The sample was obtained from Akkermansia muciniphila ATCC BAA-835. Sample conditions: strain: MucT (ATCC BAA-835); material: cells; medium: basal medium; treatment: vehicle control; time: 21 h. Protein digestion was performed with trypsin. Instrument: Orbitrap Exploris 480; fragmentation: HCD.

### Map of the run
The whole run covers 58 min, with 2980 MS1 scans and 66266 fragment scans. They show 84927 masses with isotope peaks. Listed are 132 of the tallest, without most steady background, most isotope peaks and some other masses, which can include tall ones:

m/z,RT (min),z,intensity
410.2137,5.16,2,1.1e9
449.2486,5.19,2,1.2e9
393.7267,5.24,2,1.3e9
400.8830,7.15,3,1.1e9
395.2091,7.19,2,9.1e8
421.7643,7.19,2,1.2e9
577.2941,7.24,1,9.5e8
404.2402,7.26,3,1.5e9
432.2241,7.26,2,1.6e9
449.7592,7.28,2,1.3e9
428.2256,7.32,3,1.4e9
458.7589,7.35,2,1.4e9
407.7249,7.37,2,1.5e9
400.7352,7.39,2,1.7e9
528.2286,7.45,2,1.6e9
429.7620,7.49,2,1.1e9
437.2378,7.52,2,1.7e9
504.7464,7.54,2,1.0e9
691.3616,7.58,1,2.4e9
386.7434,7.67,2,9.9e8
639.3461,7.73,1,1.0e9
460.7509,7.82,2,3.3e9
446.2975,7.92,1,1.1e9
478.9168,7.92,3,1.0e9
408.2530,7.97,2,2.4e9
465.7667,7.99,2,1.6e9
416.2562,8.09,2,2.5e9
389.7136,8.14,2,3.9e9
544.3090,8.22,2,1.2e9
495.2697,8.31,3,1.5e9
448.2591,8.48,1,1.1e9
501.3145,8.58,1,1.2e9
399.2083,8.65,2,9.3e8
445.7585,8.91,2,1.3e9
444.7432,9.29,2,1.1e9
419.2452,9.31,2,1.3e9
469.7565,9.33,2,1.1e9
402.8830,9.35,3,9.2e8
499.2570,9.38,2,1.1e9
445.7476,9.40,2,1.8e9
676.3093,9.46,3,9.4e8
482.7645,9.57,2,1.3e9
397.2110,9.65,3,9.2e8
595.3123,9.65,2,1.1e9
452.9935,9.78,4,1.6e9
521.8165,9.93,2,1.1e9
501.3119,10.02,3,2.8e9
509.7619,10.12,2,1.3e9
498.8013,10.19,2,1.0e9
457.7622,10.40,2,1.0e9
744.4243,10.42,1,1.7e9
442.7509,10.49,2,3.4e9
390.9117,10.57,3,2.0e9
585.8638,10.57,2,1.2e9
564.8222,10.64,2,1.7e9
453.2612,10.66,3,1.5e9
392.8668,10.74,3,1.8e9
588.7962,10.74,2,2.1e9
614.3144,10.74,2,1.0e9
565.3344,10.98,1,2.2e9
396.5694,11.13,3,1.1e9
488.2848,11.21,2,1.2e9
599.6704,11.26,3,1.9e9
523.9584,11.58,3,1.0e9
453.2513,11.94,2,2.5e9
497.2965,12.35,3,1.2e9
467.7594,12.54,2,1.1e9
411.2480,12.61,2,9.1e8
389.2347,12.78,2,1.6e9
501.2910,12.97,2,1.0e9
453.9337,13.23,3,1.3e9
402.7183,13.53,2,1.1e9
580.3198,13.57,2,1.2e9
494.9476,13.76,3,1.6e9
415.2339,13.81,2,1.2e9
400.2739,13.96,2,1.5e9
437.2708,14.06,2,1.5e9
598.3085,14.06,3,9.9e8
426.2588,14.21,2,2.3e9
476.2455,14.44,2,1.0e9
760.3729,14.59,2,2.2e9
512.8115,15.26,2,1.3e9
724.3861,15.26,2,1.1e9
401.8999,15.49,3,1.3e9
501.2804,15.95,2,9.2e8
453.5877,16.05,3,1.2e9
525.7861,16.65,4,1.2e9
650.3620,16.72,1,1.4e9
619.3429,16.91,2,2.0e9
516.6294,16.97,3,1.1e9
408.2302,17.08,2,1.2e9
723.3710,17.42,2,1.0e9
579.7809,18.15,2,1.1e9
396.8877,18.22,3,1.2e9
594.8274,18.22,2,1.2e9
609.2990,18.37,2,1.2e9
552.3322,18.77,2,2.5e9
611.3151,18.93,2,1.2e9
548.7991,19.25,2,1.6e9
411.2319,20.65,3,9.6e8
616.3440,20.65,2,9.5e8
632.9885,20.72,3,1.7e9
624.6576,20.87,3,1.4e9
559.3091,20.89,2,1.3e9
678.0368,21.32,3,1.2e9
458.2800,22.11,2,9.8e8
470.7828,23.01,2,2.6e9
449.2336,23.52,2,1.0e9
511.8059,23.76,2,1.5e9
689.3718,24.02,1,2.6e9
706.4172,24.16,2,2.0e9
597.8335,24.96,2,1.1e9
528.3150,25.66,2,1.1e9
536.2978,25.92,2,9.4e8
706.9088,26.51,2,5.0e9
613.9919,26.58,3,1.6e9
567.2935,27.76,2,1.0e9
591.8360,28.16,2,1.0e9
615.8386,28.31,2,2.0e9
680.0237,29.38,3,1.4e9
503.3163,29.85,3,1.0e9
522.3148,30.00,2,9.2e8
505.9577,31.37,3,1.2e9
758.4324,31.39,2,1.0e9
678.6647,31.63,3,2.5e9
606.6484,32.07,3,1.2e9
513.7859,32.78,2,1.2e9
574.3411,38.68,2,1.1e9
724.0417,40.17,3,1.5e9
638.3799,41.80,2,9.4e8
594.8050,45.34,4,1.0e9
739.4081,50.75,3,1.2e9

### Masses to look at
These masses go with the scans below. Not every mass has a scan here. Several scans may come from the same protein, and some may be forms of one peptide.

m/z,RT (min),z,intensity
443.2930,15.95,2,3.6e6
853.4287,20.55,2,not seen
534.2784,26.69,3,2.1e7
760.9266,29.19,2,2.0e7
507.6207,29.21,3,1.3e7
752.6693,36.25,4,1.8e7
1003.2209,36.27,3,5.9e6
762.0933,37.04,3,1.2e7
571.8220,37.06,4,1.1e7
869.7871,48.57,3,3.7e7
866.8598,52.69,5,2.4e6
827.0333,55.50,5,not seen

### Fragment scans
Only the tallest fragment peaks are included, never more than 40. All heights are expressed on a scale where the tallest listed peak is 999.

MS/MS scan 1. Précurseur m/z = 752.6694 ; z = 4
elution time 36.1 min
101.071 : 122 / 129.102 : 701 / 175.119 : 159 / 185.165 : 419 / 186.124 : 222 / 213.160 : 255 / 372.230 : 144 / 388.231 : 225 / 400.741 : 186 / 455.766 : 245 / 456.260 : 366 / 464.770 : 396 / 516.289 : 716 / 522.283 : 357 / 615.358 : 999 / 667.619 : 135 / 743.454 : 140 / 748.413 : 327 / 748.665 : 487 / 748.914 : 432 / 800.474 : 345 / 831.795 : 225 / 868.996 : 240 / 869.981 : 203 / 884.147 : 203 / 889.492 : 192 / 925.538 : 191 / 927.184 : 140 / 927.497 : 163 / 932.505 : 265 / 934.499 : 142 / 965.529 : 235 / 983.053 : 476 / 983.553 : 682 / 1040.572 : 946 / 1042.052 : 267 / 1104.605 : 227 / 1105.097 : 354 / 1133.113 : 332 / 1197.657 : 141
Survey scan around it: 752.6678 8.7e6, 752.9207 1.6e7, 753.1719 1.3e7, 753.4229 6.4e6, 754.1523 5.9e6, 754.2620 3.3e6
Possible sequences:
1) IVEPERTILFRVPWIDDQGKVQVNR (99%)
Annotated peaks:
101.071 : 122 = immonium Q / 129.102 : 701 = ? / 175.119 : 159 = y1 / 185.165 : 419 = a2 / 186.124 : 222 = internal GK / 213.160 : 255 = b2 / 372.230 : 144 = y6(2+) / 388.231 : 225 = y3 / 400.741 : 186 = y7(2+) / 455.766 : 245 = ? / 456.260 : 366 = y8-NH3(2+) / 464.770 : 396 = y8(2+) / 516.289 : 716 = y4 / 522.283 : 357 = y9(2+) / 615.358 : 999 = y5 / 667.619 : 135 = ? / 743.454 : 140 = y6 / 748.413 : 327 = parent-NH3(4+) / 748.665 : 487 = parent-NH3(4+) 13C / 748.914 : 432 = parent-NH3(4+) 13C2 / 800.474 : 345 = y7 / 831.795 : 225 = ? / 868.996 : 240 = b14(2+) / 869.981 : 203 = ? / 884.147 : 203 = ? / 889.492 : 192 = y22(3+) / 925.538 : 191 = b15(2+) / 927.184 : 140 = ? / 927.497 : 163 = ? / 932.505 : 265 = y23(3+) / 934.499 : 142 = ? / 965.529 : 235 = y24(3+) / 983.053 : 476 = b16(2+) / 983.553 : 682 = b16(2+) 13C / 1040.572 : 946 = b17(2+) / 1042.052 : 267 = ? / 1104.605 : 227 = b18(2+) / 1105.097 : 354 = ? / 1133.113 : 332 = b19(2+) / 1197.657 : 141 = ?

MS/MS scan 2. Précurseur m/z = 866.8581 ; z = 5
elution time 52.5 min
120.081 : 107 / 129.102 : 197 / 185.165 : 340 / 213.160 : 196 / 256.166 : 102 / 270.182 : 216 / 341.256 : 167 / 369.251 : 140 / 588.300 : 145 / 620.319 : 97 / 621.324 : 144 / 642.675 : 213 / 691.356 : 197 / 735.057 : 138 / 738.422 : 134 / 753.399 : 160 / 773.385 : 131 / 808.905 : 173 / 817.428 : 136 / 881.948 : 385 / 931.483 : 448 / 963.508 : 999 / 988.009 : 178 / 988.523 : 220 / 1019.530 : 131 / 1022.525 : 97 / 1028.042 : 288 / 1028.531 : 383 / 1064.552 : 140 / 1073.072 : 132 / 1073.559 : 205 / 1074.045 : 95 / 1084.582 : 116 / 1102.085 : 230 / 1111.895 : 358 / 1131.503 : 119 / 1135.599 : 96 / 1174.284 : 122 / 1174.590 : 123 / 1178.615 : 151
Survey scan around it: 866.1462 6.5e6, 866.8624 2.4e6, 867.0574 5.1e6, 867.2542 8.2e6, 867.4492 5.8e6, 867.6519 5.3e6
Possible sequences:
1) AKHSHEKEFIQAVQEVLSTIEPVLAANSKYEDHAILER (90%)
Annotated peaks:
120.081 : 107 = immonium F / 129.102 : 197 = ? / 185.165 : 340 = ? / 213.160 : 196 = ? / 256.166 : 102 = internal LAA / 270.182 : 216 = ? / 341.256 : 167 = ? / 369.251 : 140 = ? / 588.300 : 145 = b15(3+) / 620.319 : 97 = ? / 621.324 : 144 = b16(3+) / 642.675 : 213 = y17(3+) / 691.356 : 197 = ? / 735.057 : 138 = ? / 738.422 : 134 = y6 / 753.399 : 160 = b13(2+) / 773.385 : 131 = y13(2+) / 808.905 : 173 = y14(2+) / 817.428 : 136 = b14(2+) / 881.948 : 385 = b15(2+) / 931.483 : 448 = b16(2+) / 963.508 : 999 = y17(2+) / 988.009 : 178 = ? / 988.523 : 220 = ? / 1019.530 : 131 = ? / 1022.525 : 97 = ? / 1028.042 : 288 = ? / 1028.531 : 383 = ? / 1064.552 : 140 = ? / 1073.072 : 132 = ? / 1073.559 : 205 = b19-NH3(2+) / 1074.045 : 95 = ? / 1084.582 : 116 = y19(2+) / 1102.085 : 230 = ? / 1111.895 : 358 = ? / 1131.503 : 119 = ? / 1135.599 : 96 = ? / 1174.284 : 122 = ? / 1174.590 : 123 = ? / 1178.615 : 151 = y21(2+)
Probably mixed in: IVGVVETNWPDEARSFAAADPLTDKIGQNVADFLAADMKR, 5+, precursor 867.04. Ions: b2 213.160, b3 270.182, b4 369.251, y5 620.319, y6 691.356

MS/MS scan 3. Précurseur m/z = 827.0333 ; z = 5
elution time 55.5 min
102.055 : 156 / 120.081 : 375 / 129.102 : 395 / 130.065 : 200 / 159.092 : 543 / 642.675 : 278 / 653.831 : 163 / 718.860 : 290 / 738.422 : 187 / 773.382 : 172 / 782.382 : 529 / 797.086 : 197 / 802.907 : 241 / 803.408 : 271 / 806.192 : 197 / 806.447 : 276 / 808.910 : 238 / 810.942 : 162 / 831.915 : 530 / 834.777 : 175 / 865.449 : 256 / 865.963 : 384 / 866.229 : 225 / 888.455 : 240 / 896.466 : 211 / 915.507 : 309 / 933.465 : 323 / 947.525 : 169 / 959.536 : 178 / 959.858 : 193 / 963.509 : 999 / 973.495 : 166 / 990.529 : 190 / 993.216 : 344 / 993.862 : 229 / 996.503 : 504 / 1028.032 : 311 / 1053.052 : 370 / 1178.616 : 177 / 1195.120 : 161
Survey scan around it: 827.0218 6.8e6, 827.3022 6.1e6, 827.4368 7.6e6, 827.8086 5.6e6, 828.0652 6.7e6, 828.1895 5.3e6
Relative to scan 2, this peptide measures about 199.12 Da lighter. The peaks in common include that scan's y6, y13(2+), y14(2+), y17(2+), y17(3+) and y21(2+). Moved by the same mass, divided by the ion's charge: that scan's b13(2+) to 653.831 (b11(2+) here), b15(2+) to 782.382 (b13(2+) here), b16(2+) to 831.915 (b14(2+) here).
Possible sequences:
1) HSHEKEFIQAVQEVLSTIEPVLAANSKYEDHAILER (90%)
Annotated peaks:
102.055 : 156 = immonium E / 120.081 : 375 = immonium F / 129.102 : 395 = ? / 130.065 : 200 = ? / 159.092 : 543 = ? / 642.675 : 278 = y17(3+) / 653.831 : 163 = b11(2+) / 718.860 : 290 = ? / 738.422 : 187 = y6 / 773.382 : 172 = y13(2+) / 782.382 : 529 = b13(2+) / 797.086 : 197 = ? / 802.907 : 241 = ? / 803.408 : 271 = ? / 806.192 : 197 = ? / 806.447 : 276 = ? / 808.910 : 238 = y14(2+) / 810.942 : 162 = ? / 831.915 : 530 = b14(2+) / 834.777 : 175 = ? / 865.449 : 256 = y15(2+) / 865.963 : 384 = ? / 866.229 : 225 = ? / 888.455 : 240 = b15(2+) / 896.466 : 211 = ? / 915.507 : 309 = ? / 933.465 : 323 = ? / 947.525 : 169 = ? / 959.536 : 178 = ? / 959.858 : 193 = ? / 963.509 : 999 = y17(2+) / 973.495 : 166 = b17-H2O(2+) / 990.529 : 190 = ? / 993.216 : 344 = ? / 993.862 : 229 = ? / 996.503 : 504 = ? / 1028.032 : 311 = y18(2+) / 1053.052 : 370 = ? / 1178.616 : 177 = y21(2+) / 1195.120 : 161 = ?

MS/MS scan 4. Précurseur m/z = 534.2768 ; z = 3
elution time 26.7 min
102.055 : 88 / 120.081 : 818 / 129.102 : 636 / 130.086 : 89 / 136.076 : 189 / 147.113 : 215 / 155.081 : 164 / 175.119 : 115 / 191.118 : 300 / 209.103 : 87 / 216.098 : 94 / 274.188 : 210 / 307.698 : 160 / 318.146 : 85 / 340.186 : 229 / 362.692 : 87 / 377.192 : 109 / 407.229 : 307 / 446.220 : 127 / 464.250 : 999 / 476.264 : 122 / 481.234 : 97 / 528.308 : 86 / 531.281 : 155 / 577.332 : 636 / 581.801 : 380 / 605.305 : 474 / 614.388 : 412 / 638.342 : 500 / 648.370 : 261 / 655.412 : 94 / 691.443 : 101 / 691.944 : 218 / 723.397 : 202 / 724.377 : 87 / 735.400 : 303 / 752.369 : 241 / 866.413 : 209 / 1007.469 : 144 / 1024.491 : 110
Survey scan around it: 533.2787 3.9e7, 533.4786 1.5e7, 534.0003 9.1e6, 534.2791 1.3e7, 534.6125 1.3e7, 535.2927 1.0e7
Possible sequences:
1) GYRVEFNSAIGPYK (99%)
Annotated peaks:
102.055 : 88 = immonium E / 120.081 : 818 = immonium F / 129.102 : 636 = y1-H2O / 130.086 : 89 = y1-NH3 / 136.076 : 189 = immonium Y / 147.113 : 215 = y1 / 155.081 : 164 = internal GP / 175.119 : 115 = ? / 191.118 : 300 = ? / 209.103 : 87 = ? / 216.098 : 94 = ? / 274.188 : 210 = ? / 307.698 : 160 = ? / 318.146 : 85 = internal GPY / 340.186 : 229 = ? / 362.692 : 87 = ? / 377.192 : 109 = b3 / 407.229 : 307 = y3 / 446.220 : 127 = ? / 464.250 : 999 = y4 / 476.264 : 122 = b4 / 481.234 : 97 = ? / 528.308 : 86 = ? / 531.281 : 155 = ? / 577.332 : 636 = y5 / 581.801 : 380 = ? / 605.305 : 474 = b5 / 614.388 : 412 = ? / 638.342 : 500 = ? / 648.370 : 261 = y6 / 655.412 : 94 = ? / 691.443 : 101 = ? / 691.944 : 218 = ? / 723.397 : 202 = ? / 724.377 : 87 = a6 / 735.400 : 303 = y7 / 752.369 : 241 = b6 / 866.413 : 209 = b7 / 1007.469 : 144 = b9-NH3 / 1024.491 : 110 = b9

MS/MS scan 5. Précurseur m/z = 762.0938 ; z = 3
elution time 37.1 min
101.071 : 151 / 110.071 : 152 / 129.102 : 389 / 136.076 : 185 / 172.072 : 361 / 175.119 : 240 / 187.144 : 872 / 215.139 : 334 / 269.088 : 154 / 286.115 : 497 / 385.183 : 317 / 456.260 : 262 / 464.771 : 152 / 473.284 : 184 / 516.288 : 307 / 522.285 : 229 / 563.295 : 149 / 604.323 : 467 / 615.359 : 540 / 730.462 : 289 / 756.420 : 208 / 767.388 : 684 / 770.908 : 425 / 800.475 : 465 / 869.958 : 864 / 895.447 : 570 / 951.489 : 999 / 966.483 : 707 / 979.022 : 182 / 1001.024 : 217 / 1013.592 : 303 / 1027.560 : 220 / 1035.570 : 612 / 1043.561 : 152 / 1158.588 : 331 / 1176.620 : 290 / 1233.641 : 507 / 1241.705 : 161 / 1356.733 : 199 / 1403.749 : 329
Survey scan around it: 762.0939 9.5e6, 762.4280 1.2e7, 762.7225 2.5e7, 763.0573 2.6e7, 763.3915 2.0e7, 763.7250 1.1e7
Compared with scan 1, the neutral mass is about 723.39 Da lighter. Recurring here: that scan's y1, y4, y5, y7, y8(2+) and y9(2+).
Possible sequences:
1) TILFRVPWIDDQGKVQVNR (99%)
Annotated peaks:
101.071 : 151 = immonium Q / 110.071 : 152 = ? / 129.102 : 389 = ? / 136.076 : 185 = ? / 172.072 : 361 = ? / 175.119 : 240 = y1 / 187.144 : 872 = a2 / 215.139 : 334 = b2 / 269.088 : 154 = ? / 286.115 : 497 = ? / 385.183 : 317 = ? / 456.260 : 262 = y8-NH3(2+) / 464.771 : 152 = y8(2+) / 473.284 : 184 = ? / 516.288 : 307 = y4 / 522.285 : 229 = y9(2+) / 563.295 : 149 = ? / 604.323 : 467 = ? / 615.359 : 540 = y5 / 730.462 : 289 = b6 / 756.420 : 208 = parent-NH3(3+) / 767.388 : 684 = ? / 770.908 : 425 = ? / 800.475 : 465 = y7 / 869.958 : 864 = ? / 895.447 : 570 = ? / 951.489 : 999 = ? / 966.483 : 707 = ? / 979.022 : 182 = y16(2+) / 1001.024 : 217 = ? / 1013.592 : 303 = b8 / 1027.560 : 220 = ? / 1035.570 : 612 = y17(2+) / 1043.561 : 152 = y9 / 1158.588 : 331 = y10 / 1176.620 : 290 = ? / 1233.641 : 507 = ? / 1241.705 : 161 = b10 / 1356.733 : 199 = b11 / 1403.749 : 329 = ?
Probably mixed in: NGNVYPTHGLGPIAQYMNLAR, 3+, precursor 762.72. Ions: b2 172.072, b3 286.115, b4 385.183, y4 473.284, y5 604.323, y6 767.388, y7 895.447, y8 966.483, y10 1176.620, y11 1233.641, y13 1403.749

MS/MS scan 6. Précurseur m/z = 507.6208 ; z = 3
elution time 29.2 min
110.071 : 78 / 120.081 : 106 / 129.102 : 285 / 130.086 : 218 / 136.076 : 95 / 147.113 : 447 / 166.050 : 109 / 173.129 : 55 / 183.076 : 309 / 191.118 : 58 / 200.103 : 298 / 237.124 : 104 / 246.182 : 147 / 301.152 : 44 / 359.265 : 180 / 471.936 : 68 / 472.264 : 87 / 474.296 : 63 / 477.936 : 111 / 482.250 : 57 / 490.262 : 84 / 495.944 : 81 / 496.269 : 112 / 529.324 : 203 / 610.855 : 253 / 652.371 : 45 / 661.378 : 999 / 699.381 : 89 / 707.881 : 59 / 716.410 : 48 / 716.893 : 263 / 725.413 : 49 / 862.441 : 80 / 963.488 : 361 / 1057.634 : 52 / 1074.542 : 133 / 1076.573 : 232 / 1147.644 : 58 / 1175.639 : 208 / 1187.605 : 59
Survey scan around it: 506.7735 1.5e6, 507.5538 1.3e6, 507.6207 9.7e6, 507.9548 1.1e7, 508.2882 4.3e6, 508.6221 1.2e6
Possible sequences:
1) AQTYSQRVLDLVK (99%)
Annotated peaks:
110.071 : 78 = ? / 120.081 : 106 = ? / 129.102 : 285 = y1-H2O / 130.086 : 218 = y1-NH3 / 136.076 : 95 = immonium Y / 147.113 : 447 = y1 / 166.050 : 109 = ? / 173.129 : 55 = ? / 183.076 : 309 = b2-NH3 / 191.118 : 58 = ? / 200.103 : 298 = b2 / 237.124 : 104 = ? / 246.182 : 147 = y2 / 301.152 : 44 = b3 / 359.265 : 180 = y3 / 471.936 : 68 = ? / 472.264 : 87 = ? / 474.296 : 63 = y4 / 477.936 : 111 = ? / 482.250 : 57 = ? / 490.262 : 84 = ? / 495.944 : 81 = ? / 496.269 : 112 = ? / 529.324 : 203 = y9(2+) / 610.855 : 253 = y10(2+) / 652.371 : 45 = y11-H2O(2+) / 661.378 : 999 = y11(2+) / 699.381 : 89 = ? / 707.881 : 59 = ? / 716.410 : 48 = y12-H2O(2+) / 716.893 : 263 = y12-NH3(2+) / 725.413 : 49 = y12(2+) / 862.441 : 80 = ? / 963.488 : 361 = ? / 1057.634 : 52 = y9 / 1074.542 : 133 = ? / 1076.573 : 232 = ? / 1147.644 : 58 = ? / 1175.639 : 208 = ? / 1187.605 : 59 = ?

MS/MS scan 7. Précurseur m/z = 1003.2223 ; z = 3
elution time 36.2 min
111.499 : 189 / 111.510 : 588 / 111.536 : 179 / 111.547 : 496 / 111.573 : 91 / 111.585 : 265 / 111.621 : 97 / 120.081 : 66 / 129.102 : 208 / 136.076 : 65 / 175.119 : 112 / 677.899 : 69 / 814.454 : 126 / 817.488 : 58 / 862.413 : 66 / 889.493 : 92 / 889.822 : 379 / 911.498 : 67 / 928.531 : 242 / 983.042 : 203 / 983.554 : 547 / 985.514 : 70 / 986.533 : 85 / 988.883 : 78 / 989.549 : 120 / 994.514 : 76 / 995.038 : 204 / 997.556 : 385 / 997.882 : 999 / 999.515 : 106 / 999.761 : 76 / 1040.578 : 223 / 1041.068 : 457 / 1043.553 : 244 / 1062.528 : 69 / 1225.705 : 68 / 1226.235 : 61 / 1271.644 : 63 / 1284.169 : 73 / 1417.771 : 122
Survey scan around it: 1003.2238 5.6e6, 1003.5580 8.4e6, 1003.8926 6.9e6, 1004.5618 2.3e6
The same neutral mass as scan 1, at another charge and at about the same time. The peaks in common include that scan's b16(2+), b17(2+), y1 and y22(3+).
Possible sequences:
1) IVEPERTILFRVPWIDDQGKVQVNR (60%)
Annotated peaks:
111.499 : 189 = ? / 111.510 : 588 = ? / 111.536 : 179 = ? / 111.547 : 496 = ? / 111.573 : 91 = ? / 111.585 : 265 = ? / 111.621 : 97 = ? / 120.081 : 66 = immonium F / 129.102 : 208 = ? / 136.076 : 65 = ? / 175.119 : 112 = y1 / 677.899 : 69 = b11(2+) / 814.454 : 126 = ? / 817.488 : 58 = ? / 862.413 : 66 = ? / 889.493 : 92 = y22(3+) / 889.822 : 379 = ? / 911.498 : 67 = y8-NH3 / 928.531 : 242 = y8 / 983.042 : 203 = b16(2+) / 983.554 : 547 = ? / 985.514 : 70 = ? / 986.533 : 85 = ? / 988.883 : 78 = ? / 989.549 : 120 = ? / 994.514 : 76 = ? / 995.038 : 204 = ? / 997.556 : 385 = parent-NH3(3+) / 997.882 : 999 = ? / 999.515 : 106 = ? / 999.761 : 76 = ? / 1040.578 : 223 = b17(2+) / 1041.068 : 457 = ? / 1043.553 : 244 = y9 / 1062.528 : 69 = ? / 1225.705 : 68 = ? / 1226.235 : 61 = ? / 1271.644 : 63 = ? / 1284.169 : 73 = ? / 1417.771 : 122 = ?

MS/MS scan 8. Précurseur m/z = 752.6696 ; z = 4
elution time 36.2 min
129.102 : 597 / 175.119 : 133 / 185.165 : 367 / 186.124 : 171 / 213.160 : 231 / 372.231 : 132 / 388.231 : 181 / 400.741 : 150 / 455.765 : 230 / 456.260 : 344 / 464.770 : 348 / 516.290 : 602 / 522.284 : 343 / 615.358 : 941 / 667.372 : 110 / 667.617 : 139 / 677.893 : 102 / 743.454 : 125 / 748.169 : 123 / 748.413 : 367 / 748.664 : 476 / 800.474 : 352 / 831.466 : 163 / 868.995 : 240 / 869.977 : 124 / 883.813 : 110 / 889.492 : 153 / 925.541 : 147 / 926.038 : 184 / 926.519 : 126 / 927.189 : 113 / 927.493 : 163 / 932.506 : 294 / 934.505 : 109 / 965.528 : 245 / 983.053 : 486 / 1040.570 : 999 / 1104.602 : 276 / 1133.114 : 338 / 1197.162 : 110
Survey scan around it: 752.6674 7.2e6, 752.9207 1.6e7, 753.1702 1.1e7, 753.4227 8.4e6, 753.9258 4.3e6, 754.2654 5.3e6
The same precursor as scan 1 and at about the same time. Shared peaks include that scan's y6(2+), y7, y7(2+), y8(2+), y9(2+), y22(3+), y23(3+) and y24(3+).
Possible sequences:
1) IVEPERTILFRVPWIDDQGKVQVNR (99%)
Annotated peaks:
129.102 : 597 = ? / 175.119 : 133 = y1 / 185.165 : 367 = a2 / 186.124 : 171 = internal GK / 213.160 : 231 = b2 / 372.231 : 132 = y6(2+) / 388.231 : 181 = y3 / 400.741 : 150 = y7(2+) / 455.765 : 230 = ? / 456.260 : 344 = y8-NH3(2+) / 464.770 : 348 = y8(2+) / 516.290 : 602 = y4 / 522.284 : 343 = y9(2+) / 615.358 : 941 = y5 / 667.372 : 110 = y22(4+) / 667.617 : 139 = y22(4+) 13C / 677.893 : 102 = b11(2+) / 743.454 : 125 = y6 / 748.169 : 123 = parent-H2O(4+) / 748.413 : 367 = parent-NH3(4+) / 748.664 : 476 = parent-NH3(4+) 13C / 800.474 : 352 = y7 / 831.466 : 163 = b21(3+) / 868.995 : 240 = b14(2+) / 869.977 : 124 = ? / 883.813 : 110 = ? / 889.492 : 153 = y22(3+) / 925.541 : 147 = b15(2+) / 926.038 : 184 = b15(2+) 13C / 926.519 : 126 = ? / 927.189 : 113 = ? / 927.493 : 163 = ? / 932.506 : 294 = y23(3+) / 934.505 : 109 = ? / 965.528 : 245 = y24(3+) / 983.053 : 486 = b16(2+) / 1040.570 : 999 = b17(2+) / 1104.602 : 276 = b18(2+) / 1133.114 : 338 = b19(2+) / 1197.162 : 110 = b20(2+)

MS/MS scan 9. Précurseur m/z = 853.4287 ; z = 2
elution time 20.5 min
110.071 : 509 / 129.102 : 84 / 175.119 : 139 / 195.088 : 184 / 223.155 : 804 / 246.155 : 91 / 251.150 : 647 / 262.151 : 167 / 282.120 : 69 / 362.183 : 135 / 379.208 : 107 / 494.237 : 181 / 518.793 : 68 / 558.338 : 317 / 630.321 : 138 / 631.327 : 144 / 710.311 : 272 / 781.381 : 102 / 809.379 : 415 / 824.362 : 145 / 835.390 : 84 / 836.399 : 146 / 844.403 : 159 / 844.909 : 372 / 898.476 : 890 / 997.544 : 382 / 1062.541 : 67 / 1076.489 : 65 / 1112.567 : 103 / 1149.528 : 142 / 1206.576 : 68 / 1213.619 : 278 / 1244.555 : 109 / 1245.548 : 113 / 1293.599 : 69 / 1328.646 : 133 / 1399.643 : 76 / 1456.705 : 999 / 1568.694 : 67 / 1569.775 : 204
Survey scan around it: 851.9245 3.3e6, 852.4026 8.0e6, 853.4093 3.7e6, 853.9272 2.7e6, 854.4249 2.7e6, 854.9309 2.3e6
Possible sequences:
1) HIGANTDVPAGDIGVGGR (90%)
Annotated peaks:
110.071 : 509 = immonium H / 129.102 : 84 = ? / 175.119 : 139 = y1 / 195.088 : 184 = ? / 223.155 : 804 = a2 / 246.155 : 91 = ? / 251.150 : 647 = b2 / 262.151 : 167 = ? / 282.120 : 69 = ? / 362.183 : 135 = ? / 379.208 : 107 = b4 / 494.237 : 181 = ? / 518.793 : 68 = ? / 558.338 : 317 = y6 / 630.321 : 138 = ? / 631.327 : 144 = ? / 710.311 : 272 = ? / 781.381 : 102 = ? / 809.379 : 415 = ? / 824.362 : 145 = ? / 835.390 : 84 = ? / 836.399 : 146 = ? / 844.403 : 159 = ? / 844.909 : 372 = ? / 898.476 : 890 = y10 / 997.544 : 382 = y11 / 1062.541 : 67 = ? / 1076.489 : 65 = ? / 1112.567 : 103 = y12 / 1149.528 : 142 = ? / 1206.576 : 68 = ? / 1213.619 : 278 = y13 / 1244.555 : 109 = ? / 1245.548 : 113 = ? / 1293.599 : 69 = ? / 1328.646 : 133 = ? / 1399.643 : 76 = ? / 1456.705 : 999 = ? / 1568.694 : 67 = ? / 1569.775 : 204 = ?

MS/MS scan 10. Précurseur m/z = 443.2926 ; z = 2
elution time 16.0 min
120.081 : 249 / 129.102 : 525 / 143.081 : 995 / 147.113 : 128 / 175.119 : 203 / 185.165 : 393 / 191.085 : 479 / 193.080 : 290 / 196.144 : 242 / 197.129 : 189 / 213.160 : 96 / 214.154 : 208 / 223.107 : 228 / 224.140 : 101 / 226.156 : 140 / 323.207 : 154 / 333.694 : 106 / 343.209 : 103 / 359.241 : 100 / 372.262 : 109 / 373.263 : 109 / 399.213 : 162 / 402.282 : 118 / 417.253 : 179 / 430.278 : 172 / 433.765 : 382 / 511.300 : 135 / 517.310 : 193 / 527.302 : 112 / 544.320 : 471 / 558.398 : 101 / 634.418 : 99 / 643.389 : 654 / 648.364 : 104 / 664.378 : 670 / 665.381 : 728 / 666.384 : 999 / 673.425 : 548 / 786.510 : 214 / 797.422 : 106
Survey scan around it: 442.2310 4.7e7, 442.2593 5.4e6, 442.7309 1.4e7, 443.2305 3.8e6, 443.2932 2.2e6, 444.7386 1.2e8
Possible sequences:
1) VLDLVKAK (90%)
Annotated peaks:
120.081 : 249 = ? / 129.102 : 525 = y1-H2O / 143.081 : 995 = ? / 147.113 : 128 = y1 / 175.119 : 203 = ? / 185.165 : 393 = a2 / 191.085 : 479 = ? / 193.080 : 290 = ? / 196.144 : 242 = ? / 197.129 : 189 = ? / 213.160 : 96 = b2 / 214.154 : 208 = ? / 223.107 : 228 = ? / 224.140 : 101 = ? / 226.156 : 140 = ? / 323.207 : 154 = ? / 333.694 : 106 = ? / 343.209 : 103 = ? / 359.241 : 100 = ? / 372.262 : 109 = ? / 373.263 : 109 = ? / 399.213 : 162 = ? / 402.282 : 118 = ? / 417.253 : 179 = ? / 430.278 : 172 = ? / 433.765 : 382 = ? / 511.300 : 135 = ? / 517.310 : 193 = ? / 527.302 : 112 = ? / 544.320 : 471 = ? / 558.398 : 101 = y5 / 634.418 : 99 = ? / 643.389 : 654 = ? / 648.364 : 104 = ? / 664.378 : 670 = ? / 665.381 : 728 = ? / 666.384 : 999 = ? / 673.425 : 548 = y6 / 786.510 : 214 = y7 / 797.422 : 106 = ?

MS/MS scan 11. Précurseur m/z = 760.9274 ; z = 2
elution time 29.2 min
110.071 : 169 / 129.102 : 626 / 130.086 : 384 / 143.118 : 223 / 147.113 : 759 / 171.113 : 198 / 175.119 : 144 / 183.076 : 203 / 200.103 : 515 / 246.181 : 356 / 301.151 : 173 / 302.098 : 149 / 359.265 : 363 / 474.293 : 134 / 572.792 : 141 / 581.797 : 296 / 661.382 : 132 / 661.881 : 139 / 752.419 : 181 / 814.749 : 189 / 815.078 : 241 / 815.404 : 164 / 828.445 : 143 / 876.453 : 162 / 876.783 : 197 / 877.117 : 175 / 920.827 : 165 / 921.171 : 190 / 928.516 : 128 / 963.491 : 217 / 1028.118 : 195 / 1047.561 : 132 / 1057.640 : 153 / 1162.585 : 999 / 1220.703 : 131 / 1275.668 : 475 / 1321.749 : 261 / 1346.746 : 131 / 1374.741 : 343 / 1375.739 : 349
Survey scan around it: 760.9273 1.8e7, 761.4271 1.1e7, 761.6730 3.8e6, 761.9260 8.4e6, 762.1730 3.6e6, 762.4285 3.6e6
The same neutral mass as scan 6, at another charge and at about the same time. Shared peaks include scan 6's b2, b3, y1, y2, y3, y4, y9 and y11(2+).
Possible sequences:
1) AQTYSQRVLDLVK (99%)
Annotated peaks:
110.071 : 169 = ? / 129.102 : 626 = y1-H2O / 130.086 : 384 = y1-NH3 / 143.118 : 223 = ? / 147.113 : 759 = y1 / 171.113 : 198 = ? / 175.119 : 144 = ? / 183.076 : 203 = b2-NH3 / 200.103 : 515 = b2 / 246.181 : 356 = y2 / 301.151 : 173 = b3 / 302.098 : 149 = ? / 359.265 : 363 = y3 / 474.293 : 134 = y4 / 572.792 : 141 = b10-H2O(2+) / 581.797 : 296 = b10(2+) / 661.382 : 132 = y11(2+) / 661.881 : 139 = y11(2+) 13C / 752.419 : 181 = parent-NH3(2+) / 814.749 : 189 = ? / 815.078 : 241 = ? / 815.404 : 164 = ? / 828.445 : 143 = ? / 876.453 : 162 = ? / 876.783 : 197 = ? / 877.117 : 175 = ? / 920.827 : 165 = ? / 921.171 : 190 = ? / 928.516 : 128 = ? / 963.491 : 217 = ? / 1028.118 : 195 = ? / 1047.561 : 132 = b9 / 1057.640 : 153 = y9 / 1162.585 : 999 = b10 / 1220.703 : 131 = y10 / 1275.668 : 475 = b11 / 1321.749 : 261 = y11 / 1346.746 : 131 = a12 / 1374.741 : 343 = b12 / 1375.739 : 349 = b12 13C

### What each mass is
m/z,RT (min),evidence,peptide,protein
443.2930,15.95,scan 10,VLDLVKAK,Glutamate dehydrogenase (B2UP90)
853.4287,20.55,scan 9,HIGANTDVPAGDIGVGGR,a variant or close relative of Glutamate dehydrogenase (B2UP90)
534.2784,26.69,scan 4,GYRVEFNSAIGPYK,Glutamate dehydrogenase (B2UP90)
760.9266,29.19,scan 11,AQTYSQRVLDLVK,Glutamate dehydrogenase (B2UP90)
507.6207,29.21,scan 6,AQTYSQRVLDLVK,Glutamate dehydrogenase (B2UP90)
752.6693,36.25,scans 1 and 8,IVEPERTILFRVPWIDDQGKVQVNR,Glutamate dehydrogenase (B2UP90)
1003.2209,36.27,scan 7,IVEPERTILFRVPWIDDQGKVQVNR (uncertain),"Glutamate dehydrogenase (B2UP90), if the peptide is right"
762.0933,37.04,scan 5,TILFRVPWIDDQGKVQVNR,Glutamate dehydrogenase (B2UP90)
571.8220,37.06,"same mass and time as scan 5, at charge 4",TILFRVPWIDDQGKVQVNR,Glutamate dehydrogenase (B2UP90)
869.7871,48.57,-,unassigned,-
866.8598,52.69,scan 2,AKHSHEKEFIQAVQEVLSTIEPVLAANSKYEDHAILER,Glutamate dehydrogenase (B2UP90)
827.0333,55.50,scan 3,HSHEKEFIQAVQEVLSTIEPVLAANSKYEDHAILER,Glutamate dehydrogenase (B2UP90)

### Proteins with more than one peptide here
- Scans 1, 2, 3, 4, 5, 6, 8, 9, 10 and 11: 8 peptides of Glutamate dehydrogenase (Amuc_2051, B2UP90) or of its close relatives. Scan 7 may belong here too.